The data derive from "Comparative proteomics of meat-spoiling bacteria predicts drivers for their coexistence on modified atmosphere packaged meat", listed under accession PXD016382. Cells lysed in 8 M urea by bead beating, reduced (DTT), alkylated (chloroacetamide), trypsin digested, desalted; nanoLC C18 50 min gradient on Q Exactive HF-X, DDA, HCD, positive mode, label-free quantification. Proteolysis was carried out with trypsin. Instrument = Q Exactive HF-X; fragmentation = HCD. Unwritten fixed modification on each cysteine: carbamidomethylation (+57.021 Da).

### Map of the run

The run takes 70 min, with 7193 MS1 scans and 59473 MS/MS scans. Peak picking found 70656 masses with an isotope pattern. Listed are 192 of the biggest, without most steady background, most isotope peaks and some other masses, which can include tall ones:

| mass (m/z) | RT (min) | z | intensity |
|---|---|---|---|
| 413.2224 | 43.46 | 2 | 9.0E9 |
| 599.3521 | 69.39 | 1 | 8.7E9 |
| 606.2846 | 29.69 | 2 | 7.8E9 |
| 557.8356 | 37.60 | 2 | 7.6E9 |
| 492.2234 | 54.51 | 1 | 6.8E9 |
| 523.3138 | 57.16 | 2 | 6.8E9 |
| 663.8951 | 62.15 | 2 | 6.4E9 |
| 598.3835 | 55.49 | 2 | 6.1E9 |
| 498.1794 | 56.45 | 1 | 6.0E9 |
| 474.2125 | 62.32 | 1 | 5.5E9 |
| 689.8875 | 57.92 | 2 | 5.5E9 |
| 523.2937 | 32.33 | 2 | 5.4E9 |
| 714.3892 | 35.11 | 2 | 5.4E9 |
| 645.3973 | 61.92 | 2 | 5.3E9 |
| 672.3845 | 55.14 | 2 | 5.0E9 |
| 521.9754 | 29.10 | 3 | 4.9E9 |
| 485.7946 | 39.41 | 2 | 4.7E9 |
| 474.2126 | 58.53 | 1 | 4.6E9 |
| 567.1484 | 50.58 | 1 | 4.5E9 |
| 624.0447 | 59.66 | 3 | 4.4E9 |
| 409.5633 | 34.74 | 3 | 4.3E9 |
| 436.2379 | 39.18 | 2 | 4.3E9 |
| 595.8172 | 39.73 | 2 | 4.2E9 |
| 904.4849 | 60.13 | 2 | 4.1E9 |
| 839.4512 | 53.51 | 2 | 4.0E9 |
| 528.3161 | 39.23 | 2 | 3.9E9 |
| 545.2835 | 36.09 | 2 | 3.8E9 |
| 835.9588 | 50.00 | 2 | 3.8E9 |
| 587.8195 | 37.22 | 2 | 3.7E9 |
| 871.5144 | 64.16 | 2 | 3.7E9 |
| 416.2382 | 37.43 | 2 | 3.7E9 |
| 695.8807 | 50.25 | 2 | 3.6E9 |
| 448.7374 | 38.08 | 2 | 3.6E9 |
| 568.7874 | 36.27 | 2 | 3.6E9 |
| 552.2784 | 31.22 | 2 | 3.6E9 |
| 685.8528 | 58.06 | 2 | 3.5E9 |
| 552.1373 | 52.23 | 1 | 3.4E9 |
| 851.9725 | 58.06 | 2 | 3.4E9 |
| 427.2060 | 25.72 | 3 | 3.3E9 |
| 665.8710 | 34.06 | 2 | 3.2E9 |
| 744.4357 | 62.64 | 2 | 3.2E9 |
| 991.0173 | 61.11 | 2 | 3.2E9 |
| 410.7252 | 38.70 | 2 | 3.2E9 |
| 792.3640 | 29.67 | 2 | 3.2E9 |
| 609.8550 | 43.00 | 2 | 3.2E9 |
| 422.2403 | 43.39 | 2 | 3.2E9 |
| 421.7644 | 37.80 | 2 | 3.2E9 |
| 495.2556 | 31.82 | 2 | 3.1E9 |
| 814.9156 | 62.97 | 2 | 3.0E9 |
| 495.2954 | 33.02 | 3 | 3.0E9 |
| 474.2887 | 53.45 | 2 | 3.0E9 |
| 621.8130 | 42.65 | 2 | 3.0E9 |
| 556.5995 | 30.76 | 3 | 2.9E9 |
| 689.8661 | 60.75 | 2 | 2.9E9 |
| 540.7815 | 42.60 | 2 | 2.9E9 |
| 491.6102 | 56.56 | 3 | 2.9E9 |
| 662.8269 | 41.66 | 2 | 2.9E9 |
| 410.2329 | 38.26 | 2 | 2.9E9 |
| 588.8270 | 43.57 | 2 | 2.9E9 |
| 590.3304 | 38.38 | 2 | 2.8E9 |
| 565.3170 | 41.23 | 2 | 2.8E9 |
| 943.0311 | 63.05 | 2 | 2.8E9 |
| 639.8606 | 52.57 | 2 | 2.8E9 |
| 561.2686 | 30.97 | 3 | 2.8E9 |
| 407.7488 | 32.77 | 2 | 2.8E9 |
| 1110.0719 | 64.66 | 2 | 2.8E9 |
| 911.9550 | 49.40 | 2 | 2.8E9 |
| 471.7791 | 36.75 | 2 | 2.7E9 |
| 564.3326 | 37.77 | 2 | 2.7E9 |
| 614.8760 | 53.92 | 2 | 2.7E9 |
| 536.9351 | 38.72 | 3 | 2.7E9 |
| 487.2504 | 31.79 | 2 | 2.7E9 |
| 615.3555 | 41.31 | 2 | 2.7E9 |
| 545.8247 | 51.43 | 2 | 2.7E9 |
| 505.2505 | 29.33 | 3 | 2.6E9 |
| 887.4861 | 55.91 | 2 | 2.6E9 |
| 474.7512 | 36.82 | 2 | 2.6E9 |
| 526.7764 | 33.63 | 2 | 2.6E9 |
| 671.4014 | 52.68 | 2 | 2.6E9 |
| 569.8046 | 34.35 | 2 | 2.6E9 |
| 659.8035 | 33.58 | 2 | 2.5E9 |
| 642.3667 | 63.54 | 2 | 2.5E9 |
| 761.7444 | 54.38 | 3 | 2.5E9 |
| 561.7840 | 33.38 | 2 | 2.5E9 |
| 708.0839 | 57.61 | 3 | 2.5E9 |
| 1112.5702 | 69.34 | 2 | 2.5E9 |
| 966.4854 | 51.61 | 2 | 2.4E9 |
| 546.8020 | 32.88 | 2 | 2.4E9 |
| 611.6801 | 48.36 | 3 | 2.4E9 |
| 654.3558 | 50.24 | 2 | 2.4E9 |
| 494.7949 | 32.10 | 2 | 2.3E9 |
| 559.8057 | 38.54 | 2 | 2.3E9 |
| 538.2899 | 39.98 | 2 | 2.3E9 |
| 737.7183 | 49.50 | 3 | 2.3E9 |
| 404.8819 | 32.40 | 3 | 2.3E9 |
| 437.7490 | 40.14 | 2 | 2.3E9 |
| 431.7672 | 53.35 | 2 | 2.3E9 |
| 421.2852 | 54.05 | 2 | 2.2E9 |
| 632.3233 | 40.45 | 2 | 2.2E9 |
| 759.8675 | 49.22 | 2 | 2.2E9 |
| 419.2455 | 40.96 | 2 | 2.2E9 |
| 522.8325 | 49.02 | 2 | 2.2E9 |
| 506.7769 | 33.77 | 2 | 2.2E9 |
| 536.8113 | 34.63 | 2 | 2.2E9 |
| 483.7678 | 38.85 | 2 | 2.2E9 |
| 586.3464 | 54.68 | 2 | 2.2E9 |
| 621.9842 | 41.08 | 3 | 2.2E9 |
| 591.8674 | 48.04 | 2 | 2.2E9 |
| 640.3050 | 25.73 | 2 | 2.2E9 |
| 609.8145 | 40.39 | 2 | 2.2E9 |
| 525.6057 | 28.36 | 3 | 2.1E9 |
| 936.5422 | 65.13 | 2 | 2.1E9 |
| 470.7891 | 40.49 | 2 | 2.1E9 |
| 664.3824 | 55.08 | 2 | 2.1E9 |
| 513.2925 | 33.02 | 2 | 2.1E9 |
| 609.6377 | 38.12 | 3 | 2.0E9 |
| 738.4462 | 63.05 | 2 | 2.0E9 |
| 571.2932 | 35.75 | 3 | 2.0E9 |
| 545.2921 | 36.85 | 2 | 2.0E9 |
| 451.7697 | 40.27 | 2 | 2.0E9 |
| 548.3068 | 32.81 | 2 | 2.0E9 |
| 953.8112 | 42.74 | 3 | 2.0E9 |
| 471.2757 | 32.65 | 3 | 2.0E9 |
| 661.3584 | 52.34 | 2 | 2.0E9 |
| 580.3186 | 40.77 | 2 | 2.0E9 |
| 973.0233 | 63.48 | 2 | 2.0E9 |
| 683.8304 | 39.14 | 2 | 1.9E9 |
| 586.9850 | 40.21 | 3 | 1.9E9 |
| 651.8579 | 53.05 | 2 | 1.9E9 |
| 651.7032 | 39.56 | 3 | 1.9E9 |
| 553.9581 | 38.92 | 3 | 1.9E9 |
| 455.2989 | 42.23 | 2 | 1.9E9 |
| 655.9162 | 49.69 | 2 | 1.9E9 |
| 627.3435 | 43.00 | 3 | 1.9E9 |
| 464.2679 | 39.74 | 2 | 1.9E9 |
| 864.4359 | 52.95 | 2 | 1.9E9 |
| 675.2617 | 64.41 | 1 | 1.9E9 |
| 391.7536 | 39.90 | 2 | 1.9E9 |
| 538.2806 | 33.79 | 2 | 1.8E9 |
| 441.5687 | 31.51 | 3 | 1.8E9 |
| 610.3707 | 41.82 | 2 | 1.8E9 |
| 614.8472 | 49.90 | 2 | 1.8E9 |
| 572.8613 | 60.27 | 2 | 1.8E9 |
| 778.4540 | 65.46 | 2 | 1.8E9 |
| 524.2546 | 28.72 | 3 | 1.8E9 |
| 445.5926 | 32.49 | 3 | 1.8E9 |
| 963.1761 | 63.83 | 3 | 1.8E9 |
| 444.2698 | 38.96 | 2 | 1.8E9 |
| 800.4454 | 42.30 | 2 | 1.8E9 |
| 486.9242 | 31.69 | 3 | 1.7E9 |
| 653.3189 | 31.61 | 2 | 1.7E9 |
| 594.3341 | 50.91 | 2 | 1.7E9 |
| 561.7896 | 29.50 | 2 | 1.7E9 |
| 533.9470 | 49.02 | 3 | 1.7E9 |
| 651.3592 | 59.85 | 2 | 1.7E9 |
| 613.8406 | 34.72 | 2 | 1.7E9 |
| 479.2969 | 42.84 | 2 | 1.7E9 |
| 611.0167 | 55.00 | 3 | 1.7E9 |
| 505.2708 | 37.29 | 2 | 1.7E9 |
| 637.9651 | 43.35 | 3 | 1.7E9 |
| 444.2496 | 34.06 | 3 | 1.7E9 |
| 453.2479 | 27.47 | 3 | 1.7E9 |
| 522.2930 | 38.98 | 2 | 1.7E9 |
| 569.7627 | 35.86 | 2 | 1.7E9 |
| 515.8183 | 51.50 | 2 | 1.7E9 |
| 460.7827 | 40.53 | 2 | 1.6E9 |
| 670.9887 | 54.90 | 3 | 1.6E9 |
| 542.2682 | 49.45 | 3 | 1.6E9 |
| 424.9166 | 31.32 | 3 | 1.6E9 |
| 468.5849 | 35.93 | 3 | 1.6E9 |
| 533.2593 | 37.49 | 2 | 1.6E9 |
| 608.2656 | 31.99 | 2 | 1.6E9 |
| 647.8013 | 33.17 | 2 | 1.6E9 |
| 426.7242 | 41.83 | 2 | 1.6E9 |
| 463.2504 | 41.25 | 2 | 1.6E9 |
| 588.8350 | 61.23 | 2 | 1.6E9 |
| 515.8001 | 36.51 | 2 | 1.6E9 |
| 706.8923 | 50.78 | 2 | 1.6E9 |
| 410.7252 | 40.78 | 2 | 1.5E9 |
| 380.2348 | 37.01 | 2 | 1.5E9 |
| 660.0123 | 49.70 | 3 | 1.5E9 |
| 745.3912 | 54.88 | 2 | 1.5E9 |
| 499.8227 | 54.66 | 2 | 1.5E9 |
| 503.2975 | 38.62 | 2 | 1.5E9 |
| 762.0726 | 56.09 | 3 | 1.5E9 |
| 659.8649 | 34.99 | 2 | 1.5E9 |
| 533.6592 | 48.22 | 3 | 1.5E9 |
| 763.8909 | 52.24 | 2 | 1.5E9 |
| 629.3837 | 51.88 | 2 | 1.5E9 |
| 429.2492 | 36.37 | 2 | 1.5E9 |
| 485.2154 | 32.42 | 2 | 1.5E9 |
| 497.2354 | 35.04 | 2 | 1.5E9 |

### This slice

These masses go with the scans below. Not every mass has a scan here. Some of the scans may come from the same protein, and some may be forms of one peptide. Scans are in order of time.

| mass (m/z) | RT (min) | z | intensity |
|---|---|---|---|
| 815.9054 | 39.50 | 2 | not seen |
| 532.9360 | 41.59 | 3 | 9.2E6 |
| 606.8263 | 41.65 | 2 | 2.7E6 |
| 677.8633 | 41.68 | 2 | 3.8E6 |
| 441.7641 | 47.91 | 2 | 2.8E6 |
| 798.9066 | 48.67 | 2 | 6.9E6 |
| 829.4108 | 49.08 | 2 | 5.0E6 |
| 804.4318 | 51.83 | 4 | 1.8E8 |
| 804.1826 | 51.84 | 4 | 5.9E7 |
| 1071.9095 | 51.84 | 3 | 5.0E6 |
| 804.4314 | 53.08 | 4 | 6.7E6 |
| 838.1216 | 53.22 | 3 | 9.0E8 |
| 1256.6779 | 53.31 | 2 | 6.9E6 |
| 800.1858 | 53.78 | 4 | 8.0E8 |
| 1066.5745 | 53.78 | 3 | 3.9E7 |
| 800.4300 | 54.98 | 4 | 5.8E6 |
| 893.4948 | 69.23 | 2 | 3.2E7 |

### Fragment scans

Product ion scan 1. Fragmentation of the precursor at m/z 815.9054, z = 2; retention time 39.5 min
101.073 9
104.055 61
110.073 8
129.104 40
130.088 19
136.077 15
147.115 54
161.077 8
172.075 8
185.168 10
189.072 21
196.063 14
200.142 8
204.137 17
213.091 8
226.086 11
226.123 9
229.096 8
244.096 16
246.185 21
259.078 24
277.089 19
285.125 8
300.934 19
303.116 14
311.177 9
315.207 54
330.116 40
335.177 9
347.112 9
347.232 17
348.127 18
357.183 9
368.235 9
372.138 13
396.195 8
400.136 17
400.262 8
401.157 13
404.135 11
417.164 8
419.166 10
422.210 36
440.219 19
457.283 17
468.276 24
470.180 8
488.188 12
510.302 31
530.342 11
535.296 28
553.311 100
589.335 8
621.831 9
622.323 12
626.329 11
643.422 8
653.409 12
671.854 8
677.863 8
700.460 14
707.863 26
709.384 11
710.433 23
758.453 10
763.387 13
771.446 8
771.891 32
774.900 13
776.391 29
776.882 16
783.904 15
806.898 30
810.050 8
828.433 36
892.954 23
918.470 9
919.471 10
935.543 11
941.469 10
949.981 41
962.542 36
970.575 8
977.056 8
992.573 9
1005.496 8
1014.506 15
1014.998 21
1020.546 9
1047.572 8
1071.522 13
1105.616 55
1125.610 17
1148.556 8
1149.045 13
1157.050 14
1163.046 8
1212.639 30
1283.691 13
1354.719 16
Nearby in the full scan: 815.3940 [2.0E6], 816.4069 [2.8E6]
Peptide: EM(ox)AASYGFDISKPAK
Match probability: 99%
Next best: n/a
Annotated peaks:
147.115 → y(1)
315.207 → y(3)
530.342 → y(5)
643.422 → y(6)
758.453 → y(7)
962.542 → y(9)
1125.610 → y(10)
1212.639 → y(11)
1283.691 → y(12)
1354.719 → y(13)
677.863 → y(13)²⁺
277.089 → b(2)
348.127 → b(3)
419.166 → b(4)
129.104 → y(1)-H2O
130.088 → y(1)-NH3
200.142 → y(2)-H2O
213.091 → b(2)-CH4SO
259.078 → b(2)-H2O
330.116 → b(3)-H2O
401.157 → b(4)-H2O
488.188 → b(5)-H2O
783.904 → parent-CH4SO²⁺
806.898 → parent-H2O²⁺
104.055 → Imm-M
136.077 → Imm-Y

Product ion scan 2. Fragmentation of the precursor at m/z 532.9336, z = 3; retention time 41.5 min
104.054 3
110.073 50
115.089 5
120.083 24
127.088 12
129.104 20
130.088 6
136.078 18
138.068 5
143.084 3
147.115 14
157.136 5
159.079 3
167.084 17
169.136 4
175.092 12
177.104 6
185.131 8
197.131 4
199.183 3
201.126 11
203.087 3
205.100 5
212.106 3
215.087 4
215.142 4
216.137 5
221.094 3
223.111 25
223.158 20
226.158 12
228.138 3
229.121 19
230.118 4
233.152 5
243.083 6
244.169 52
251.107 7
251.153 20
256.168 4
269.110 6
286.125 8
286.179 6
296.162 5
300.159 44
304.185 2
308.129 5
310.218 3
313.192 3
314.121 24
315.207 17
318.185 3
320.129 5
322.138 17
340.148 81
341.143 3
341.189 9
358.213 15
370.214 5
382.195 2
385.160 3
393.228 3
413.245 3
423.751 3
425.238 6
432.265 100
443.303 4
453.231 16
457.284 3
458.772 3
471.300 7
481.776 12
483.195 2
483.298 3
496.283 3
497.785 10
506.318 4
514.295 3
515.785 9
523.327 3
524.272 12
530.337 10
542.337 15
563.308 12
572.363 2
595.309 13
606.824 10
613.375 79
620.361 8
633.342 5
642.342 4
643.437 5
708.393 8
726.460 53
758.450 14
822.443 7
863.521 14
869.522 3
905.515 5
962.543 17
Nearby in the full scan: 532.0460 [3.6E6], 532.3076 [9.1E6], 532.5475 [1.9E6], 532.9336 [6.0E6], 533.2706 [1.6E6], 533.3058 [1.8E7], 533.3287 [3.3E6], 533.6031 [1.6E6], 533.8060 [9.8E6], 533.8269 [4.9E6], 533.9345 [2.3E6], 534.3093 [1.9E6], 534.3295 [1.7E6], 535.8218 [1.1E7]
Relative to scan 1, this peptide measures about 34.02 Da lighter. The peaks in common include that scan's y(1), y(3), y(5), y(7) and y(9).
Peptide: (pyro)-EMAASYGFDISKPAK
Match probability: 70%
Next best: n/a
Annotated peaks:
147.115 → y(1)
315.207 → y(3)
443.303 → y(4)
530.337 → y(5)
758.450 → y(7)
905.515 → y(8)
962.543 → y(9)
481.776 → y(9)²⁺
563.308 → y(10)²⁺
606.824 → y(11)²⁺
642.342 → y(12)²⁺
243.083 → b(2)
314.121 → b(3)
385.160 → b(4)
129.104 → y(1)-H2O
130.088 → y(1)-NH3
201.126 → y(2)-NH3
633.342 → y(12)-H2O²⁺
215.087 → a(2)
286.125 → a(3)
104.054 → Imm-M
120.083 → Imm-F
136.078 → Imm-Y

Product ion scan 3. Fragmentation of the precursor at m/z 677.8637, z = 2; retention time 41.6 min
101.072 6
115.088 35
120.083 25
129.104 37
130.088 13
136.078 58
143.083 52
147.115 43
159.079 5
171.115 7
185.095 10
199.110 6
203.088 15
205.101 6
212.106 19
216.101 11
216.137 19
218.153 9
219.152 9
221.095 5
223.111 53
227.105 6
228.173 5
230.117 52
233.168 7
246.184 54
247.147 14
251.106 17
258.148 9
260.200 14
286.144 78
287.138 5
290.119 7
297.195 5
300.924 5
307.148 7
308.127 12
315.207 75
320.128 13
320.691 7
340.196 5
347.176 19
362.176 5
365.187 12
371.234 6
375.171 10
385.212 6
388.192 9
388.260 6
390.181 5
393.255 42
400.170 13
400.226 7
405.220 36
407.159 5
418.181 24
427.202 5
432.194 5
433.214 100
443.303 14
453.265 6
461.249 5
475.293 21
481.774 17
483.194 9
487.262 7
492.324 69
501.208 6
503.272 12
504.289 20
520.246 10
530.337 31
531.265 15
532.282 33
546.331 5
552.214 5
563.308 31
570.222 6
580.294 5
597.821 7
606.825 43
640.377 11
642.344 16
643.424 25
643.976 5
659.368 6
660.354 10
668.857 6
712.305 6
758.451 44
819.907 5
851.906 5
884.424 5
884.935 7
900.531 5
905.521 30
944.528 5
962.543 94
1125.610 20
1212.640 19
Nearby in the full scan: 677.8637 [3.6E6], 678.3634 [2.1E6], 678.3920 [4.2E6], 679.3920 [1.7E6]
Relative to scan 1, this peptide measures about 276.08 Da lighter. The peaks in common include scan 1's y(1), y(3), y(5), y(6), y(7), y(9), y(10) and y(11). Moved by the same mass: that scan's b(4) to 143.083 (b(2) here).
Peptide: AASYGFDISKPAK
Match probability: 99%
Next best: n/a
Annotated peaks:
147.115 → y(1)
218.153 → y(2)
315.207 → y(3)
443.303 → y(4)
530.337 → y(5)
643.424 → y(6)
758.451 → y(7)
905.521 → y(8)
453.265 → y(8)²⁺
962.543 → y(9)
481.774 → y(9)²⁺
1125.610 → y(10)
563.308 → y(10)²⁺
1212.640 → y(11)
606.825 → y(11)²⁺
642.344 → y(12)²⁺
143.083 → b(2)
230.117 → b(3)
712.305 → b(7)
129.104 → y(1)-H2O
130.088 → y(1)-NH3
297.195 → y(3)-H2O
944.528 → y(9)-H2O
597.821 → y(11)-H2O²⁺
212.106 → b(3)-H2O
375.171 → b(4)-H2O
432.194 → b(5)-H2O
115.088 → a(2)
668.857 → parent-H2O²⁺
159.079 → AS internal
205.101 → GF internal
216.137 → SK internal
221.095 → YG internal
223.111 → SY-CO internal
251.106 → SY internal
290.119 → SYG-H2O internal
308.127 → SYG internal
320.128 → GFD internal
433.214 → GFDI internal
483.194 → YGFD internal
120.083 → Imm-F
136.078 → Imm-Y

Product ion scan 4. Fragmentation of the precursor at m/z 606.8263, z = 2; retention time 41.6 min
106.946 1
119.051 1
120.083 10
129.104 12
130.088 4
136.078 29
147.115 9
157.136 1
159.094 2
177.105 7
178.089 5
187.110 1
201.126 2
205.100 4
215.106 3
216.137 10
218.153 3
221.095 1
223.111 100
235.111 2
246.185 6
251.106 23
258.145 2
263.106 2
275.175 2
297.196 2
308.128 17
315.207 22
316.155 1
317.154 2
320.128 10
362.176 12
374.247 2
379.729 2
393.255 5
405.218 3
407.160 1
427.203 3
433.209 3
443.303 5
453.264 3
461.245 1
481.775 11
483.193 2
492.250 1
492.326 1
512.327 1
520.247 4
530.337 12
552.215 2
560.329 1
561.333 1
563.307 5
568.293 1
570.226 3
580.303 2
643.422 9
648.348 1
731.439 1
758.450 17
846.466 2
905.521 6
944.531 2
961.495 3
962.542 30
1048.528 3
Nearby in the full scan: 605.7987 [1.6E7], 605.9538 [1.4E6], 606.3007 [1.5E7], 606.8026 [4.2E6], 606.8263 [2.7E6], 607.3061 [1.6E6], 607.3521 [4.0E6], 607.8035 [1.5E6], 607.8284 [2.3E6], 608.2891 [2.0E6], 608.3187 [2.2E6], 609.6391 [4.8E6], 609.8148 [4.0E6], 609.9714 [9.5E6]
Against scan 3, the neutral mass is about 142.07 Da lighter. Shared peaks include scan 3's y(5), y(6), y(7), y(8), y(8)²⁺, y(9), y(9)²⁺ and y(10)²⁺. Moved by the same mass: that scan's b(7) to 570.226 (b(5) here).
Peptide: SYGFDISKPAK
Match probability: 99%
Next best: n/a
Annotated peaks:
147.115 → y(1)
218.153 → y(2)
315.207 → y(3)
443.303 → y(4)
530.337 → y(5)
643.422 → y(6)
758.450 → y(7)
379.729 → y(7)²⁺
905.521 → y(8)
453.264 → y(8)²⁺
962.542 → y(9)
481.775 → y(9)²⁺
563.307 → y(10)²⁺
251.106 → b(2)
308.128 → b(3)
570.226 → b(5)
129.104 → y(1)-H2O
130.088 → y(1)-NH3
201.126 → y(2)-NH3
297.196 → y(3)-H2O
512.327 → y(5)-H2O
944.531 → y(9)-H2O
552.215 → b(5)-H2O
1048.528 → b(10)-H2O
223.111 → a(2)
177.105 → GF-CO internal
205.100 → GF internal
216.137 → SK internal
221.095 → YG internal
235.111 → FD-CO internal
263.106 → FD internal
316.155 → DIS internal
320.128 → GFD internal
483.193 → YGFD internal
120.083 → Imm-F
136.078 → Imm-Y

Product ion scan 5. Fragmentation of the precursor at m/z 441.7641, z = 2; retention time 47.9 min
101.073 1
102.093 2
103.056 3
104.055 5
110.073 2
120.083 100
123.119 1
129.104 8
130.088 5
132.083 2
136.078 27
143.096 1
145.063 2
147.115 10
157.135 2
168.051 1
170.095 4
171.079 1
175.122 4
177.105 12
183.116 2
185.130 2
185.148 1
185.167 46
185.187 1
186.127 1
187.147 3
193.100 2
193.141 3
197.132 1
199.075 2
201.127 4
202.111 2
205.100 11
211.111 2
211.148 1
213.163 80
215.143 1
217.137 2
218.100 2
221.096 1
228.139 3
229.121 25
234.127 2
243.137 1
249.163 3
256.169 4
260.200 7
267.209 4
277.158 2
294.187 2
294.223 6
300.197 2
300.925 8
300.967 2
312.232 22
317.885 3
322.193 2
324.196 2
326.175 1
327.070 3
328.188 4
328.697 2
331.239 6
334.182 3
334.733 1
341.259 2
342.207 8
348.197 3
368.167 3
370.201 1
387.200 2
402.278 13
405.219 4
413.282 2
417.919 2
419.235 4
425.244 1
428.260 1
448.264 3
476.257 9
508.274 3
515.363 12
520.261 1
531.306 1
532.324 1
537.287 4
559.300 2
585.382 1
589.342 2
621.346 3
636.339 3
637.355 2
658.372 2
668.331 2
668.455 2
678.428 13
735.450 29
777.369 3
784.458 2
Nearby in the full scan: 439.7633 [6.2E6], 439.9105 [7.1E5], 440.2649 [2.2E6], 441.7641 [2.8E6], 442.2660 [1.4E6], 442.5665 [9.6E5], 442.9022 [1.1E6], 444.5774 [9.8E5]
Peptide: FGYLAAIK
Match probability: 99%
Next best: n/a
Annotated peaks:
147.115 → y(1)
260.200 → y(2)
331.239 → y(3)
402.278 → y(4)
515.363 → y(5)
678.428 → y(6)
735.450 → y(7)
205.100 → b(2)
368.167 → b(3)
129.104 → y(1)-H2O
130.088 → y(1)-NH3
177.105 → a(2)
256.169 → LAA internal
334.182 → GYL internal
348.197 → YLA internal
405.219 → GYLA internal
419.235 → YLAA internal
120.083 → Imm-F
136.078 → Imm-Y

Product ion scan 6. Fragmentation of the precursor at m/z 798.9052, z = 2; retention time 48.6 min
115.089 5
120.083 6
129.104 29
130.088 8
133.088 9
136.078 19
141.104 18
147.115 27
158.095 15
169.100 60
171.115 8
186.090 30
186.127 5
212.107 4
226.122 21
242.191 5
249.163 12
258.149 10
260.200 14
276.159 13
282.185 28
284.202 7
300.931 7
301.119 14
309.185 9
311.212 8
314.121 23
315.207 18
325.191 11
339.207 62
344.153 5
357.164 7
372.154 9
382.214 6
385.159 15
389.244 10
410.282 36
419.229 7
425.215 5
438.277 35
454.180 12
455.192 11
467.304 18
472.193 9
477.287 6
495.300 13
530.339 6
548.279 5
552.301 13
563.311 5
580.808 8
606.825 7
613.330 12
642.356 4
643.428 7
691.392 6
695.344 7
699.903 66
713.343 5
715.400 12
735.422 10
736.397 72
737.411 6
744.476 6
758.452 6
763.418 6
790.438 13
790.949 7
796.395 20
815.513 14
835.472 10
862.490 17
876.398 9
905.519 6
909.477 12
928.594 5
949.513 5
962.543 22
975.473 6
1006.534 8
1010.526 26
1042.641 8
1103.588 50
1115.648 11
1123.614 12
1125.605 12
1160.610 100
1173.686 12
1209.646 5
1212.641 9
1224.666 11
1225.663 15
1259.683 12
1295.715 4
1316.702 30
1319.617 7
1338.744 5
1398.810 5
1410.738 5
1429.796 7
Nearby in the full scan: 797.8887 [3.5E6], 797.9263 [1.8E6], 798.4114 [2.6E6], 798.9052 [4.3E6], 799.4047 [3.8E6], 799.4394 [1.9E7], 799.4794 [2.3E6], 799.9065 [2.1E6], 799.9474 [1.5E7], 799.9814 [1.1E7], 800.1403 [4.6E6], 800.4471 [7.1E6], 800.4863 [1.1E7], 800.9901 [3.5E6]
Peptide: (pyro)-EMAASYGFDISKPAK
Match probability: 40%
Next best: n/a
Annotated peaks:
147.115 → y(1)
315.207 → y(3)
530.339 → y(5)
643.428 → y(6)
758.452 → y(7)
905.519 → y(8)
962.543 → y(9)
1125.605 → y(10)
563.311 → y(10)²⁺
1212.641 → y(11)
606.825 → y(11)²⁺
314.121 → b(3)
385.159 → b(4)
472.193 → b(5)
129.104 → y(1)-H2O
130.088 → y(1)-NH3
454.180 → b(5)-H2O
357.164 → a(4)
120.083 → Imm-F
136.078 → Imm-Y

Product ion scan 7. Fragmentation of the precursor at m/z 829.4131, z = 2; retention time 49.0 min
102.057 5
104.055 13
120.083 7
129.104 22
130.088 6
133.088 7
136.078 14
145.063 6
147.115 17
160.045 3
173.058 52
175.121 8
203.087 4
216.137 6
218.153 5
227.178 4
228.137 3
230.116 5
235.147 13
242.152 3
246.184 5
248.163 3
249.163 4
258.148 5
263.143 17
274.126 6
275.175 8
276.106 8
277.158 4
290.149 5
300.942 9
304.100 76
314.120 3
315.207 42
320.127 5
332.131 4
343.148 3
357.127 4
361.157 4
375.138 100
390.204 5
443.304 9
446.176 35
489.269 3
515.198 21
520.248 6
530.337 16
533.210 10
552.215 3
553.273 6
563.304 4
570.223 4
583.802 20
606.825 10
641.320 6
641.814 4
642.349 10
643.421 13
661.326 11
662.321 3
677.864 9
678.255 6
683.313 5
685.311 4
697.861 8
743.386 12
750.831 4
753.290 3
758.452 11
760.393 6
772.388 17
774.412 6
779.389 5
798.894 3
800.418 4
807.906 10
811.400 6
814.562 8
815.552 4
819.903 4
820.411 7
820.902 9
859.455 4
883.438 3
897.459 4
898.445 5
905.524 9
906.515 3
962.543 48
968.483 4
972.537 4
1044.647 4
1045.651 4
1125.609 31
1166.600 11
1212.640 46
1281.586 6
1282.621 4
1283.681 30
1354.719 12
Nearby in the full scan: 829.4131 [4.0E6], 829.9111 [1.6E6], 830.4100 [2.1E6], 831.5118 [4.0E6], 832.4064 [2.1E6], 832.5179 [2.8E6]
Relative to scan 1, the neutral mass is about 27.02 Da heavier. The peaks in common include that scan's y(6), y(7), y(9), y(10), y(11), y(12), y(13) and y(13)²⁺. Shifted by that mass: that scan's b(2) to 304.100, b(3) to 375.138, b(4) to 446.176.
Peptide: (carb)-EMAASYGFDISKPAK
Match probability: 90%
Next best: n/a
Annotated peaks:
147.115 → y(1)
218.153 → y(2)
315.207 → y(3)
443.304 → y(4)
530.337 → y(5)
643.421 → y(6)
758.452 → y(7)
905.524 → y(8)
962.543 → y(9)
1125.609 → y(10)
563.304 → y(10)²⁺
1212.640 → y(11)
606.825 → y(11)²⁺
1283.681 → y(12)
642.349 → y(12)²⁺
1354.719 → y(13)
677.864 → y(13)²⁺
743.386 → y(14)²⁺
173.058 → b(1)
304.100 → b(2)
375.138 → b(3)
446.176 → b(4)
533.210 → b(5)
129.104 → y(1)-H2O
130.088 → y(1)-NH3
357.127 → b(3)-H2O
515.198 → b(5)-H2O
145.063 → a(1)
276.106 → a(2)
820.411 → parent-H2O²⁺
820.902 → parent-NH3²⁺
203.087 → MA internal
216.137 → SK internal
230.116 → AAS internal
274.126 → MAA internal
320.127 → GFD internal
361.157 → MAAS internal
102.057 → Imm-E
104.055 → Imm-M
120.083 → Imm-F
136.078 → Imm-Y

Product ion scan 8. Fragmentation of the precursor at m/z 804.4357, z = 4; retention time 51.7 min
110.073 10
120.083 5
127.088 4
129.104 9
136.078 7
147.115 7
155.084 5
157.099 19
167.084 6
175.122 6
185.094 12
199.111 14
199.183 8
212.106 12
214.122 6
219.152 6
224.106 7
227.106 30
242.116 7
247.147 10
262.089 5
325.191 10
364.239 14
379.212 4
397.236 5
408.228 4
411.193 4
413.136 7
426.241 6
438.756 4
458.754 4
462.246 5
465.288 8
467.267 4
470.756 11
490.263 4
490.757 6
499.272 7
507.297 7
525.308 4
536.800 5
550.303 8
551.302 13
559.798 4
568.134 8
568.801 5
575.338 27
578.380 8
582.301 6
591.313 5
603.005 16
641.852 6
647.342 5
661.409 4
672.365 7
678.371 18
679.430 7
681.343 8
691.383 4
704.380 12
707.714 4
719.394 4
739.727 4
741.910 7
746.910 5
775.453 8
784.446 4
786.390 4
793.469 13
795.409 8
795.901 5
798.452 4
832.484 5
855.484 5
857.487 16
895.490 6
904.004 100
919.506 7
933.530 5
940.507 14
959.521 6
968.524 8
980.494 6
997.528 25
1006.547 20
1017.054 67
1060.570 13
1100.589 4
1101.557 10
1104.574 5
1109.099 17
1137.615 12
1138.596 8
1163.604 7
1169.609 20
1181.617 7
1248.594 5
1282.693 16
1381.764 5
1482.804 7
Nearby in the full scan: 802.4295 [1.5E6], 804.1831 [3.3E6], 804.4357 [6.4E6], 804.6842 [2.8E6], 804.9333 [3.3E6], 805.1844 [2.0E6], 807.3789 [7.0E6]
Peptide: ILHTLTNM(ox)GPSPEPNLTVLYSSKEPVGFR at M+1
Match probability: 99%
Next best: n/a
Annotated peaks:
175.122 → y(1)
379.212 → y(3)
575.338 → y(5)
704.380 → y(6)
832.484 → y(7)
919.506 → y(8)
1006.547 → y(9)
1169.609 → y(10)
1282.693 → y(11)
641.852 → y(11)²⁺
1381.764 → y(12)
691.383 → y(12)²⁺
1482.804 → y(13)
741.910 → y(13)²⁺
798.452 → y(14)²⁺
855.484 → y(15)²⁺
904.004 → y(16)²⁺
603.005 → y(16)³⁺
968.524 → y(17)²⁺
1017.054 → y(18)²⁺
678.371 → y(18)³⁺
1060.570 → y(19)²⁺
1109.099 → y(20)²⁺
739.727 → y(20)³⁺
1137.615 → y(21)²⁺
364.239 → b(3)
465.288 → b(4)
578.380 → b(5)
679.430 → b(6)
793.469 → b(7)
397.236 → b(7)²⁺
940.507 → b(8)
470.756 → b(8)²⁺
997.528 → b(9)
499.272 → b(9)²⁺
1181.617 → b(11)
591.313 → b(11)²⁺
408.228 → y(7)-NH3²⁺
895.490 → y(16)-NH3²⁺
959.521 → y(17)-H2O²⁺
1100.589 → y(20)-NH3²⁺
661.409 → b(6)-H2O
775.453 → b(7)-H2O
462.246 → b(8)-NH3²⁺
933.530 → b(9)-CH4SO
980.494 → b(9)-NH3
490.263 → b(9)-H2O²⁺
490.757 → b(9)-NH3²⁺
1163.604 → b(11)-H2O
582.301 → b(11)-H2O²⁺
199.183 → a(2)
127.088 → GP-CO internal
129.104 → VG-CO internal
155.084 → GP internal
157.099 → VG internal
167.084 → PS-H2O internal
185.094 → PS internal
199.111 → PE-CO internal
212.106 → PN internal
224.106 → GPS-H2O internal
227.106 → PE internal
242.116 → GPS internal
262.089 → NM(ox) internal
325.191 → PNL internal
411.193 → PSPE internal
426.241 → PNLT internal
525.308 → PNLTV internal
110.073 → Imm-H
120.083 → Imm-F
136.078 → Imm-Y

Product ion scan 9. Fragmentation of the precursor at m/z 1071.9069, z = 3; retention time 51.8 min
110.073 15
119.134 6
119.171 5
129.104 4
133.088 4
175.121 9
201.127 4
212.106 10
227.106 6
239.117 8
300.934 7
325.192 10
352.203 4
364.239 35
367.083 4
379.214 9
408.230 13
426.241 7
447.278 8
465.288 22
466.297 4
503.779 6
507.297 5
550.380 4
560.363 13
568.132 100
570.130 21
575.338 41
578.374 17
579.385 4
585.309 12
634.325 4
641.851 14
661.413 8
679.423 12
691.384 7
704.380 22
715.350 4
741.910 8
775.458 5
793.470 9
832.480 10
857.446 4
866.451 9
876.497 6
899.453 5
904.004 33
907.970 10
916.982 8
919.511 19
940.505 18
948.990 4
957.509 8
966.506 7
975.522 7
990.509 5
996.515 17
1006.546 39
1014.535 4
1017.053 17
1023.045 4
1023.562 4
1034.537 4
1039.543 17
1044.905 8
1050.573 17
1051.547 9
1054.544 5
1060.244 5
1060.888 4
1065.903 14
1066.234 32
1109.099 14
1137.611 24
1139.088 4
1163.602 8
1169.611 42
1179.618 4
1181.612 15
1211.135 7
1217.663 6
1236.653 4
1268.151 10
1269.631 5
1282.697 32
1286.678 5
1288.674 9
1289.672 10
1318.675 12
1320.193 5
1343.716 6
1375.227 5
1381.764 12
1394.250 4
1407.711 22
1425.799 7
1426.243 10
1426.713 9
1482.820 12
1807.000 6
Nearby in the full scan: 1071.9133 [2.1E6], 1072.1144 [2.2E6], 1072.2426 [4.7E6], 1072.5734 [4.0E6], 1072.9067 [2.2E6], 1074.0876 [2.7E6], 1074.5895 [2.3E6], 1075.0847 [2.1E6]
Peptide: ILHTLTNM(ox)GPSPEPNLTVLYSSKEPVGFR
Match probability: 99%
Next best: n/a
Annotated peaks:
175.121 → y(1)
379.214 → y(3)
575.338 → y(5)
704.380 → y(6)
832.480 → y(7)
919.511 → y(8)
1006.546 → y(9)
503.779 → y(9)²⁺
1169.611 → y(10)
585.309 → y(10)²⁺
1282.697 → y(11)
641.851 → y(11)²⁺
1381.764 → y(12)
691.384 → y(12)²⁺
1482.820 → y(13)
741.910 → y(13)²⁺
1807.000 → y(16)
904.004 → y(16)²⁺
1017.053 → y(18)²⁺
1109.099 → y(20)²⁺
1137.611 → y(21)²⁺
1211.135 → y(22)²⁺
1268.151 → y(23)²⁺
1318.675 → y(24)²⁺
1375.227 → y(25)²⁺
996.515 → y(27)³⁺
364.239 → b(3)
465.288 → b(4)
578.374 → b(5)
679.423 → b(6)
793.470 → b(7)
940.505 → b(8)
1181.612 → b(11)
1407.711 → b(13)
866.451 → b(16)²⁺
916.982 → b(17)²⁺
966.506 → b(18)²⁺
1023.045 → b(19)²⁺
1320.193 → b(24)²⁺
408.230 → y(7)-NH3²⁺
1286.678 → y(24)-CH4SO²⁺
447.278 → b(4)-H2O
560.363 → b(5)-H2O
661.413 → b(6)-H2O
775.458 → b(7)-H2O
1163.602 → b(11)-H2O
1343.716 → b(13)-CH4SO
857.446 → b(16)-H2O²⁺
907.970 → b(17)-H2O²⁺
957.509 → b(18)-H2O²⁺
1014.535 → b(19)-NH3²⁺
550.380 → a(5)
1050.573 → parent-CH4SO³⁺
1065.903 → parent-H2O³⁺
1066.234 → parent-NH3³⁺
201.127 → TV internal
212.106 → PN internal
227.106 → PE internal
239.117 → HT internal
325.192 → PNL internal
352.203 → LHT internal
426.241 → PNLT internal
110.073 → Imm-H

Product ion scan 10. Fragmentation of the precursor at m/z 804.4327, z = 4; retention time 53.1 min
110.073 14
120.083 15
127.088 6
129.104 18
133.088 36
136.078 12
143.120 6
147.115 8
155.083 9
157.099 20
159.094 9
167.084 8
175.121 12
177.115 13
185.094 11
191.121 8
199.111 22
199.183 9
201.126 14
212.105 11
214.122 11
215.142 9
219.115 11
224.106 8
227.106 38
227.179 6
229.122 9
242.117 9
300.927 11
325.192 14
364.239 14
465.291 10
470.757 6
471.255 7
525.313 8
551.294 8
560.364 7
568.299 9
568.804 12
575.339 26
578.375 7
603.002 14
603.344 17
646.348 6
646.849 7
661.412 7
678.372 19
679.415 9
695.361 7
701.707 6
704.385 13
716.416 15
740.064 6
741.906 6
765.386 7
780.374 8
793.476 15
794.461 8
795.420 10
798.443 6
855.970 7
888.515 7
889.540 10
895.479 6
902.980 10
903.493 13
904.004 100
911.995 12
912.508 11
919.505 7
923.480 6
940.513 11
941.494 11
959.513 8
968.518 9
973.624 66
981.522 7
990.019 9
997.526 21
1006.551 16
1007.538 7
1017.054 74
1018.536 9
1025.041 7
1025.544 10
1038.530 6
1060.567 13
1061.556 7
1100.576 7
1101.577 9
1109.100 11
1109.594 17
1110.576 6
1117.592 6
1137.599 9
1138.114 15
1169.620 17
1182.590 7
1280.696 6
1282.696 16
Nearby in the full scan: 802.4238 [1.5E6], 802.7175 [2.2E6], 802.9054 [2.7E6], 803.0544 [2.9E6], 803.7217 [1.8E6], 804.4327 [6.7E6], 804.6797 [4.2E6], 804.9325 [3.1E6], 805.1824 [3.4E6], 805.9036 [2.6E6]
Peptide: ILHTLTNM(ox)GPSPEPNLTVLYSSKEPVGFR at M+1
Match probability: 99%
Next best: n/a
Annotated peaks:
175.121 → y(1)
575.339 → y(5)
704.385 → y(6)
919.505 → y(8)
1006.551 → y(9)
1169.620 → y(10)
1282.696 → y(11)
741.906 → y(13)²⁺
798.443 → y(14)²⁺
904.004 → y(16)²⁺
603.002 → y(16)³⁺
968.518 → y(17)²⁺
1017.054 → y(18)²⁺
678.372 → y(18)³⁺
1060.567 → y(19)²⁺
1109.100 → y(20)²⁺
1137.599 → y(21)²⁺
227.179 → b(2)
364.239 → b(3)
465.291 → b(4)
578.375 → b(5)
679.415 → b(6)
793.476 → b(7)
940.513 → b(8)
470.757 → b(8)²⁺
997.526 → b(9)
895.479 → y(16)-NH3²⁺
959.513 → y(17)-H2O²⁺
1100.576 → y(20)-NH3²⁺
560.364 → b(5)-H2O
661.412 → b(6)-H2O
923.480 → b(8)-NH3
695.361 → b(13)-H2O²⁺
199.183 → a(2)
912.508 → a(8)
127.088 → GP-CO internal
129.104 → VG-CO internal
155.083 → GP internal
157.099 → VG internal
167.084 → PS-H2O internal
185.094 → PS internal
199.111 → PE-CO internal
201.126 → TV internal
212.105 → PN internal
215.142 → TL internal
224.106 → GPS-H2O internal
227.106 → PE internal
242.117 → GPS internal
325.192 → PNL internal
525.313 → PNLTV internal
551.294 → PEPNL internal
110.073 → Imm-H
120.083 → Imm-F
136.078 → Imm-Y
471.255 → b(8)²⁺ 13C
1109.594 → y(20)²⁺ 13C

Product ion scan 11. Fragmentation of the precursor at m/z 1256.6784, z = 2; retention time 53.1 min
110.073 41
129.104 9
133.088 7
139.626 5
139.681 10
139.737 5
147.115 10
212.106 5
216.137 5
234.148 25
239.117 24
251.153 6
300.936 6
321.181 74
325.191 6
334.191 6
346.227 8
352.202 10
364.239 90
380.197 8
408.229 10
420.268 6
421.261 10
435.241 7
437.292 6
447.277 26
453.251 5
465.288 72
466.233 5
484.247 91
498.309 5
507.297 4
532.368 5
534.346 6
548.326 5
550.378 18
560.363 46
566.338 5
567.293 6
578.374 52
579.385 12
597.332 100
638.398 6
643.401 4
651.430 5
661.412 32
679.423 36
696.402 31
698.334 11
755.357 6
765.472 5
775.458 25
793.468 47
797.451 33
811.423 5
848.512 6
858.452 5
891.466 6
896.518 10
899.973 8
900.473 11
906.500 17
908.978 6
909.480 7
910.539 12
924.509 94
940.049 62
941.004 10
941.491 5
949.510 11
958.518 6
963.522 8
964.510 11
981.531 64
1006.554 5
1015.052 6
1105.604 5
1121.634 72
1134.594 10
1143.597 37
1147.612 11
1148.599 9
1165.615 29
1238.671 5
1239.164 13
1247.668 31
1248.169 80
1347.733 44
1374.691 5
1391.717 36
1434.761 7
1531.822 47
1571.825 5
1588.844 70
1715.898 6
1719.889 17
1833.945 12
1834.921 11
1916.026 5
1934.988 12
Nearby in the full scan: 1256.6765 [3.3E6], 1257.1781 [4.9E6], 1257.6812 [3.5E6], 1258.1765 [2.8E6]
Relative to scan 9, this peptide measures about 701.36 Da lighter. Recurring here: that scan's b(3), b(4), b(5), b(6) and b(7).
Peptide: ILHTLTNMGPSPEPNLTVLYSSK
Match probability: 99%
Next best: n/a
Annotated peaks:
147.115 → y(1)
234.148 → y(2)
321.181 → y(3)
484.247 → y(4)
597.332 → y(5)
696.402 → y(6)
797.451 → y(7)
910.539 → y(8)
1121.634 → y(10)
1347.733 → y(12)
1434.761 → y(13)
1531.822 → y(14)
1588.844 → y(15)
1719.889 → y(16)
1833.945 → y(17)
1934.988 → y(18)
1143.597 → y(21)²⁺
364.239 → b(3)
465.288 → b(4)
578.374 → b(5)
679.423 → b(6)
793.468 → b(7)
924.509 → b(8)
981.531 → b(9)
1165.615 → b(11)
1391.717 → b(13)
1715.898 → b(16)
858.452 → b(16)²⁺
908.978 → b(17)²⁺
1916.026 → b(18)
958.518 → b(18)²⁺
1015.052 → b(19)²⁺
129.104 → y(1)-H2O
216.137 → y(2)-H2O
466.233 → y(4)-H2O
1571.825 → y(15)-NH3
1134.594 → y(21)-H2O²⁺
346.227 → b(3)-H2O
447.277 → b(4)-H2O
560.363 → b(5)-H2O
661.412 → b(6)-H2O
775.458 → b(7)-H2O
906.500 → b(8)-H2O
963.522 → b(9)-H2O
964.510 → b(9)-NH3
1147.612 → b(11)-H2O
1148.599 → b(11)-NH3
1374.691 → b(13)-NH3
899.973 → b(17)-H2O²⁺
900.473 → b(17)-NH3²⁺
949.510 → b(18)-H2O²⁺
437.292 → a(4)
550.378 → a(5)
651.430 → a(6)
765.472 → a(7)
896.518 → a(8)
1247.668 → parent-H2O²⁺
1248.169 → parent-NH3²⁺
212.106 → PN internal
239.117 → HT internal
251.153 → LH internal
325.191 → PNL internal
334.191 → LHT-H2O internal
352.202 → LHT internal
453.251 → HTLT internal
638.398 → PNLTVL internal
110.073 → Imm-H
909.480 → b(17)²⁺ 13C

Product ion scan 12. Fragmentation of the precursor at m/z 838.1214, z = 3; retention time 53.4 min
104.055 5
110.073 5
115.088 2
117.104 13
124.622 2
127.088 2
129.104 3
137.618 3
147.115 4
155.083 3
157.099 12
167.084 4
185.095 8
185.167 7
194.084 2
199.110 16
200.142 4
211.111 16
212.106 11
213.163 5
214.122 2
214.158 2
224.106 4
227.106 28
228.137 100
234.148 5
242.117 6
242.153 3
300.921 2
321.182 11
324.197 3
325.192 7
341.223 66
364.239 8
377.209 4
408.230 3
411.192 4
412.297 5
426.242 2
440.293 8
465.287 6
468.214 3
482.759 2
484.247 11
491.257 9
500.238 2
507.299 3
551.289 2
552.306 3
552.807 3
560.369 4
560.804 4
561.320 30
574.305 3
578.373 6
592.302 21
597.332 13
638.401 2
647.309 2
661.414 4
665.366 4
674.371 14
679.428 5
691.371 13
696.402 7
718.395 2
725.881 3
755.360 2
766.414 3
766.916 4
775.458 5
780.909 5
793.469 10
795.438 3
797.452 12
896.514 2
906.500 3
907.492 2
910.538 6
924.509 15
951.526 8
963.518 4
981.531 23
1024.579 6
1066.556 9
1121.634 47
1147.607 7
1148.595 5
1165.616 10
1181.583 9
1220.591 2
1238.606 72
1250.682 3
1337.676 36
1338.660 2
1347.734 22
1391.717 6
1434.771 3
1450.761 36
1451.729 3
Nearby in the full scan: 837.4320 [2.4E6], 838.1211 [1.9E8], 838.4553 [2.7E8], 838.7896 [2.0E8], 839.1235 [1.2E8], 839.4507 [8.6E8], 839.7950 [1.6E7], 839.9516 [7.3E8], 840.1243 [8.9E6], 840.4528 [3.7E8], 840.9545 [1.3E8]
Same neutral mass as scan 11, in a different charge state and at about the same time. The peaks in common include scan 11's y(4), y(5), y(6), y(7), y(8), y(10), y(12) and y(13).
Peptide: ILHTLTNMGPSPEPNLTVLYSSK
Match probability: 99%
Next best: n/a
Annotated peaks:
147.115 → y(1)
234.148 → y(2)
321.182 → y(3)
484.247 → y(4)
597.332 → y(5)
696.402 → y(6)
797.452 → y(7)
910.538 → y(8)
1024.579 → y(9)
1121.634 → y(10)
561.320 → y(10)²⁺
1250.682 → y(11)
1347.734 → y(12)
674.371 → y(12)²⁺
1434.771 → y(13)
766.414 → y(14)²⁺
364.239 → b(3)
465.287 → b(4)
578.373 → b(5)
679.428 → b(6)
793.469 → b(7)
924.509 → b(8)
981.531 → b(9)
1165.616 → b(11)
1391.717 → b(13)
129.104 → y(1)-H2O
552.807 → y(10)-NH3²⁺
665.366 → y(12)-H2O²⁺
1066.556 → y(20)-NH3²⁺
661.414 → b(6)-H2O
775.458 → b(7)-H2O
906.500 → b(8)-H2O
963.518 → b(9)-H2O
482.759 → b(9)-NH3²⁺
1147.607 → b(11)-H2O
1148.595 → b(11)-NH3
574.305 → b(11)-H2O²⁺
896.514 → a(8)
224.106 → GPS-H2O internal
242.117 → GPS internal
325.192 → PNL internal
411.192 → PSPE internal
426.242 → PNLT internal
551.289 → PEPNL internal
104.055 → Imm-M
110.073 → Imm-H
766.916 → y(14)²⁺ 13C

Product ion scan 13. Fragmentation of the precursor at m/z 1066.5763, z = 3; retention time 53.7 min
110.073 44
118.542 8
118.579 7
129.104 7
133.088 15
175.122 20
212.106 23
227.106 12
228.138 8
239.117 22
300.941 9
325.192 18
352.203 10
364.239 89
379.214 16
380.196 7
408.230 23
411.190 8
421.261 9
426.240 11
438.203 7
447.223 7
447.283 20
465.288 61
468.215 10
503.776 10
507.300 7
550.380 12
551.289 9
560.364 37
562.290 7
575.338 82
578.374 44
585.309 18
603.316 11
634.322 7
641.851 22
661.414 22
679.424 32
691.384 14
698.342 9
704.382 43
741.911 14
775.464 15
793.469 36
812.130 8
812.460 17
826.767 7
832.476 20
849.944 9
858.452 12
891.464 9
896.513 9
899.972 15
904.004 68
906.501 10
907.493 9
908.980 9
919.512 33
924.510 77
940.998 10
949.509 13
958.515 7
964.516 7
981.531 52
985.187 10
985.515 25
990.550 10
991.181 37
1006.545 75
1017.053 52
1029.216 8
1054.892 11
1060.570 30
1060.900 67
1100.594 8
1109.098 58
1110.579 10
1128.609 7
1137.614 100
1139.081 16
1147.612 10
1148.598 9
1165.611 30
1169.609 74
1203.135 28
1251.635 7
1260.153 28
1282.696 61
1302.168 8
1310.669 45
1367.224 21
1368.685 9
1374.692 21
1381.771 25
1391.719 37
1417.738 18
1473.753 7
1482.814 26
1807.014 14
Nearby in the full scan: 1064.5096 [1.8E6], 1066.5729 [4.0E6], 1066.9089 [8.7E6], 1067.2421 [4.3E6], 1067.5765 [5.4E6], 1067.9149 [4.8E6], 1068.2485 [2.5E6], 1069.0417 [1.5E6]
Relative to scan 9, the neutral mass is about 15.99 Da lighter. The peaks in common include scan 9's y(12)²⁺, y(13), y(13)²⁺, y(16), y(16)²⁺, y(18)²⁺, y(20)²⁺ and y(21)²⁺. Moved by the same mass, divided by the ion's charge: scan 9's b(8) to 924.510, b(11) to 1165.611, b(13) to 1391.719, b(16)²⁺ to 858.452, b(17)²⁺ to 908.980.
Peptide: ILHTLTNMGPSPEPNLTVLYSSKEPVGFR
Match probability: 99%
Next best: n/a
Annotated peaks:
175.122 → y(1)
379.214 → y(3)
575.338 → y(5)
704.382 → y(6)
832.476 → y(7)
919.512 → y(8)
1006.545 → y(9)
503.776 → y(9)²⁺
1169.609 → y(10)
585.309 → y(10)²⁺
1282.696 → y(11)
641.851 → y(11)²⁺
1381.771 → y(12)
691.384 → y(12)²⁺
1482.814 → y(13)
741.911 → y(13)²⁺
1807.014 → y(16)
904.004 → y(16)²⁺
1017.053 → y(18)²⁺
1060.570 → y(19)²⁺
1109.098 → y(20)²⁺
1137.614 → y(21)²⁺
1203.135 → y(22)²⁺
1260.153 → y(23)²⁺
1310.669 → y(24)²⁺
1367.224 → y(25)²⁺
1417.738 → y(26)²⁺
991.181 → y(27)³⁺
364.239 → b(3)
465.288 → b(4)
578.374 → b(5)
679.424 → b(6)
793.469 → b(7)
924.510 → b(8)
981.531 → b(9)
1165.611 → b(11)
1391.719 → b(13)
858.452 → b(16)²⁺
908.980 → b(17)²⁺
958.515 → b(18)²⁺
408.230 → y(7)-NH3²⁺
1128.609 → y(21)-H2O²⁺
1251.635 → y(23)-NH3²⁺
1302.168 → y(24)-NH3²⁺
560.364 → b(5)-H2O
661.414 → b(6)-H2O
775.464 → b(7)-H2O
906.501 → b(8)-H2O
1147.612 → b(11)-H2O
1148.598 → b(11)-NH3
1374.692 → b(13)-NH3
849.944 → b(16)-NH3²⁺
899.972 → b(17)-H2O²⁺
949.509 → b(18)-H2O²⁺
550.380 → a(5)
896.513 → a(8)
1060.900 → parent-NH3³⁺
212.106 → PN internal
227.106 → PE internal
228.138 → NL internal
239.117 → HT internal
325.192 → PNL internal
352.203 → LHT internal
411.190 → PSPE internal
426.240 → PNLT internal
438.203 → PEPN internal
551.289 → PEPNL internal
110.073 → Imm-H

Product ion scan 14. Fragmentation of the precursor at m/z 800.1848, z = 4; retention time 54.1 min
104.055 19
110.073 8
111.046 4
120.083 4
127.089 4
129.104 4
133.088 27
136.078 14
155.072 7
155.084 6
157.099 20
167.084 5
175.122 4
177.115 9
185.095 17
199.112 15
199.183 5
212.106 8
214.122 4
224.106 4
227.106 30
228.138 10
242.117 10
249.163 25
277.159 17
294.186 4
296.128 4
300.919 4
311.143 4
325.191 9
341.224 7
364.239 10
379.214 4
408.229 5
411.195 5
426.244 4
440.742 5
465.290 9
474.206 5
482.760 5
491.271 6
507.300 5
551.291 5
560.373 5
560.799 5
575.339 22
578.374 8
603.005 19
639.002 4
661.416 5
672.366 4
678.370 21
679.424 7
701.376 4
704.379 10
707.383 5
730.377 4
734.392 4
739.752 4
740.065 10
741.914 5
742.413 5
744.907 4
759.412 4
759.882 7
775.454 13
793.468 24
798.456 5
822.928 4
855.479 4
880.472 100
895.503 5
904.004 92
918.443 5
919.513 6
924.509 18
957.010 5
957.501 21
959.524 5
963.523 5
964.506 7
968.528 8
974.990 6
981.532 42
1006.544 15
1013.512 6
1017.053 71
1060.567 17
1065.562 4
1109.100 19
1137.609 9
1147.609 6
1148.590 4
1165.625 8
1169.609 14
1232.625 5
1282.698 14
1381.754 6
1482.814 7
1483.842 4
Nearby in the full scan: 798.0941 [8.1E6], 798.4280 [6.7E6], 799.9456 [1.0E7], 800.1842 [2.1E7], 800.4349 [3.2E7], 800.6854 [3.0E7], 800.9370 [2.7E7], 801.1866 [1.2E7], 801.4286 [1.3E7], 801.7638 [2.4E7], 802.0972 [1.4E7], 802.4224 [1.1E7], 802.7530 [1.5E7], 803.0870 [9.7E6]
Same neutral mass as scan 13, in a different charge state and at about the same time. Shared peaks include scan 13's y(12), y(13), y(13)²⁺, y(16)²⁺, y(18)²⁺, y(19)²⁺, y(20)²⁺ and y(21)²⁺.
Peptide: ILHTLTNMGPSPEPNLTVLYSSKEPVGFR
Match probability: 99%
Next best: n/a
Annotated peaks:
175.122 → y(1)
379.214 → y(3)
575.339 → y(5)
704.379 → y(6)
919.513 → y(8)
1006.544 → y(9)
1169.609 → y(10)
1282.698 → y(11)
1381.754 → y(12)
1482.814 → y(13)
741.914 → y(13)²⁺
798.456 → y(14)²⁺
855.479 → y(15)²⁺
904.004 → y(16)²⁺
603.005 → y(16)³⁺
968.528 → y(17)²⁺
1017.053 → y(18)²⁺
678.370 → y(18)³⁺
1060.567 → y(19)²⁺
707.383 → y(19)³⁺
1109.100 → y(20)²⁺
1137.609 → y(21)²⁺
364.239 → b(3)
465.290 → b(4)
578.374 → b(5)
679.424 → b(6)
793.468 → b(7)
924.509 → b(8)
981.532 → b(9)
491.271 → b(9)²⁺
1165.625 → b(11)
408.229 → y(7)-NH3²⁺
959.524 → y(17)-H2O²⁺
661.416 → b(6)-H2O
775.454 → b(7)-H2O
963.523 → b(9)-H2O
964.506 → b(9)-NH3
482.760 → b(9)-NH3²⁺
1147.609 → b(11)-H2O
1148.590 → b(11)-NH3
199.183 → a(2)
127.089 → GP-CO internal
129.104 → VG-CO internal
155.084 → GP internal
157.099 → VG internal
167.084 → PS-H2O internal
185.095 → PS internal
199.112 → PE-CO internal
212.106 → PN internal
224.106 → GPS-H2O internal
227.106 → PE internal
228.138 → NL internal
242.117 → GPS internal
249.163 → LY-CO internal
277.159 → LY internal
325.191 → PNL internal
411.195 → PSPE internal
426.244 → PNLT internal
551.291 → PEPNL internal
104.055 → Imm-M
110.073 → Imm-H
120.083 → Imm-F
136.078 → Imm-Y
742.413 → y(13)²⁺ 13C

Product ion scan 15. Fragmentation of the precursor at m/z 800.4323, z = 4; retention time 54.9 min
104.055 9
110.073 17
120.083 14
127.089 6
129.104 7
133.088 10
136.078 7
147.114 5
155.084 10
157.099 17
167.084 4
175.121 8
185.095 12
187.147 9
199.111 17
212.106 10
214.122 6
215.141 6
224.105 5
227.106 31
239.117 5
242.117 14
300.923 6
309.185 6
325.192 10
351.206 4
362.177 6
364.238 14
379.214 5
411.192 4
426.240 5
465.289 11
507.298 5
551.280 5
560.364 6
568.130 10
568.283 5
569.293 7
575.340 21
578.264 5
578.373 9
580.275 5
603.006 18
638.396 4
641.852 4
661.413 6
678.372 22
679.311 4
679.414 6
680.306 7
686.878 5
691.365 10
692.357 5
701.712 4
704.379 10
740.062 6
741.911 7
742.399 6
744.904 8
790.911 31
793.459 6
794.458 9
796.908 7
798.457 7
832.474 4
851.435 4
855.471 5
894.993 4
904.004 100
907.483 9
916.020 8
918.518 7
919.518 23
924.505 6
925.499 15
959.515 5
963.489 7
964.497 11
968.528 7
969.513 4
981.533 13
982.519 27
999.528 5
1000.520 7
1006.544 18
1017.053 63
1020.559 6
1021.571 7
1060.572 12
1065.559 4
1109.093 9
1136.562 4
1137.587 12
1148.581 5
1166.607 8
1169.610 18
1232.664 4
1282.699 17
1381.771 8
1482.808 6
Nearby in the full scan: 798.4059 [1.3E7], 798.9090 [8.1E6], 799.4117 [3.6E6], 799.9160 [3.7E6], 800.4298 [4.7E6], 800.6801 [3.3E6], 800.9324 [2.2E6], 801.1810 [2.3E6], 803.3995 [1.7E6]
Compared with scan 14, this peptide measures about 0.99 Da heavier. The peaks in common include scan 14's y(15)²⁺, y(16)²⁺, y(16)³⁺, y(17)²⁺, y(18)²⁺, y(18)³⁺, y(19)²⁺ and y(20)²⁺. Shifted by that mass: that scan's b(7) to 794.458, b(8) to 925.499, b(9) to 982.519, b(11) to 1166.607.
Peptide: ILHTLTN(deam)MGPSPEPNLTVLYSSKEPVGFR
Match probability: 55%
Next best: ILHTLTNMGPSPEPNLTVLYSSKEPVGFR at M+1 (35%)
A deamidated peptide is hard to tell from a heavier isotope of the unmodified one.
Annotated peaks, taking the likeliest candidate:
175.121 → y(1)
379.214 → y(3)
575.340 → y(5)
704.379 → y(6)
832.474 → y(7)
919.518 → y(8)
1006.544 → y(9)
1169.610 → y(10)
1282.699 → y(11)
641.852 → y(11)²⁺
1381.771 → y(12)
1482.808 → y(13)
741.911 → y(13)²⁺
798.457 → y(14)²⁺
855.471 → y(15)²⁺
904.004 → y(16)²⁺
603.006 → y(16)³⁺
968.528 → y(17)²⁺
1017.053 → y(18)²⁺
678.372 → y(18)³⁺
1060.572 → y(19)²⁺
1109.093 → y(20)²⁺
364.238 → b(3)
465.289 → b(4)
578.373 → b(5)
679.414 → b(6)
794.458 → b(7)
925.499 → b(8)
982.519 → b(9)
1166.607 → b(11)
894.993 → y(16)-H2O²⁺
959.515 → y(17)-H2O²⁺
560.364 → b(5)-H2O
661.413 → b(6)-H2O
907.483 → b(8)-H2O
964.497 → b(9)-H2O
1148.581 → b(11)-H2O
127.089 → GP-CO internal
129.104 → VG-CO internal
155.084 → GP internal
157.099 → VG internal
167.084 → PS-H2O internal
185.095 → PS internal
187.147 → TL-CO internal
199.111 → PE-CO internal
212.106 → PN internal
215.141 → TL internal
224.105 → GPS-H2O internal
227.106 → PE internal
239.117 → HT internal
242.117 → GPS internal
325.192 → PNL internal
411.192 → PSPE internal
426.240 → PNLT internal
638.396 → PNLTVL internal
104.055 → Imm-M
110.073 → Imm-H
120.083 → Imm-F
136.078 → Imm-Y

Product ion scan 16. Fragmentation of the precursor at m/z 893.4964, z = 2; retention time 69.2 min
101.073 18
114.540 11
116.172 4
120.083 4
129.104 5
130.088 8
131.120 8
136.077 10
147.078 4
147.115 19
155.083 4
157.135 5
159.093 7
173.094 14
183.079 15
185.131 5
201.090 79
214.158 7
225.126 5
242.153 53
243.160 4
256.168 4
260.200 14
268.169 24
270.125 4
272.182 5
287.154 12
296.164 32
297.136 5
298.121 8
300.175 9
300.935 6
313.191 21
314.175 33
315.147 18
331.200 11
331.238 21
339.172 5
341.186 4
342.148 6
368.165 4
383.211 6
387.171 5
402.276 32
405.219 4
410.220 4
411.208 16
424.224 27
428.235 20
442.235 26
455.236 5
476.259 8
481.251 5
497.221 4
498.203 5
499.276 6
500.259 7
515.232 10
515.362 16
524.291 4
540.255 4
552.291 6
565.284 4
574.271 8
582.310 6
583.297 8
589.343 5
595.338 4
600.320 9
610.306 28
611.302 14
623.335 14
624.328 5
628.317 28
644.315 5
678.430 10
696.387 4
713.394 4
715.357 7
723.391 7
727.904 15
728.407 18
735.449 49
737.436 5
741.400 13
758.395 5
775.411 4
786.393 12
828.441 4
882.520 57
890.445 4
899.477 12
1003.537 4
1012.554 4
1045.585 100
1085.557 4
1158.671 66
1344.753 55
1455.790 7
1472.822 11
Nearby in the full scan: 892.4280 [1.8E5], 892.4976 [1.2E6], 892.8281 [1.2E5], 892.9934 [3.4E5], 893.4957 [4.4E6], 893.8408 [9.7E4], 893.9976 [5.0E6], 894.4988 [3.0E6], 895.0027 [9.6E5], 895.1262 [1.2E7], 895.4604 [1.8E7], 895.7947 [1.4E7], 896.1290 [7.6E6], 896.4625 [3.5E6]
Relative to scan 5, the neutral mass is about 903.46 Da heavier. The peaks in common include scan 5's y(1), y(2), y(3), y(4), y(5), y(6) and y(7).
Peptide: EAIQWLYFGYLAAIK
Match probability: 99%
Next best: n/a
Annotated peaks:
147.115 → y(1)
260.200 → y(2)
331.238 → y(3)
402.276 → y(4)
515.362 → y(5)
678.430 → y(6)
735.449 → y(7)
882.520 → y(8)
1045.585 → y(9)
1158.671 → y(10)
1344.753 → y(11)
1472.822 → y(12)
201.090 → b(2)
314.175 → b(3)
442.235 → b(4)
628.317 → b(5)
741.400 → b(6)
129.104 → y(1)-H2O
130.088 → y(1)-NH3
1455.790 → y(12)-NH3
183.079 → b(2)-H2O
296.164 → b(3)-H2O
424.224 → b(4)-H2O
610.306 → b(5)-H2O
723.391 → b(6)-H2O
173.094 → a(2)
600.320 → a(5)
157.135 → AI-CO internal
185.131 → AI internal
214.158 → IQ-CO internal
242.153 → IQ internal
256.168 → LAA internal
287.154 → QW-CO internal
300.175 → WL internal
313.191 → AIQ internal
315.147 → QW internal
368.165 → YFG internal
405.219 → GYLA internal
428.235 → IQW internal
481.251 → LYFG internal
499.276 → AIQW internal
101.073 → Imm-Q
120.083 → Imm-F
136.077 → Imm-Y
159.093 → Imm-W

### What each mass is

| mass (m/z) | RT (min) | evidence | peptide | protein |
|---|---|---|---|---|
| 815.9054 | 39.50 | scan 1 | EM(ox)AASYGFDISKPAK | pflB |
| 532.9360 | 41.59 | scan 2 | (pyro)-EMAASYGFDISKPAK (uncertain) | pflB, if the peptide is right |
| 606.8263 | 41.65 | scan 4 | SYGFDISKPAK | pflB |
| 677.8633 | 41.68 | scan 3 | AASYGFDISKPAK | pflB |
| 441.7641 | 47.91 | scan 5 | FGYLAAIK | pflB |
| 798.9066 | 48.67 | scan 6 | (pyro)-EMAASYGFDISKPAK (only a guess) | pflB, if the peptide is right |
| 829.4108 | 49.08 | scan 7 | (carb)-EMAASYGFDISKPAK | pflB |
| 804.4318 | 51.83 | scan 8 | ILHTLTNM(ox)GPSPEPNLTVLYSSKEPVGFR at M+1 | pflB |
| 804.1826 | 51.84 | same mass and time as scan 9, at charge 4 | ILHTLTNM(ox)GPSPEPNLTVLYSSKEPVGFR | pflB |
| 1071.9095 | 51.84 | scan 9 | ILHTLTNM(ox)GPSPEPNLTVLYSSKEPVGFR | pflB |
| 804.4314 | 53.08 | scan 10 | ILHTLTNM(ox)GPSPEPNLTVLYSSKEPVGFR at M+1 | pflB |
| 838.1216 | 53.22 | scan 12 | ILHTLTNMGPSPEPNLTVLYSSK | pflB |
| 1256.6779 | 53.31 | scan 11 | ILHTLTNMGPSPEPNLTVLYSSK | pflB |
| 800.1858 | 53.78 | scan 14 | ILHTLTNMGPSPEPNLTVLYSSKEPVGFR | pflB |
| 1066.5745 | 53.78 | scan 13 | ILHTLTNMGPSPEPNLTVLYSSKEPVGFR | pflB |
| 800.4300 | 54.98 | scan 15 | ILHTLTN(deam)MGPSPEPNLTVLYSSKEPVGFR (uncertain) | pflB |
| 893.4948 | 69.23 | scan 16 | EAIQWLYFGYLAAIK | pflB |

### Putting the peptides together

- Scans 1, 3, 4, 5, 7, 8, 9, 10, 11, 12, 13, 14, 15 and 16: 7 peptides of Formate acetyltransferase (pflB, A0A2R8A076). These scans cover residues 224-238, 242-256 and 345-373 of its 748 residues. Scans 2 and 6 may belong here too.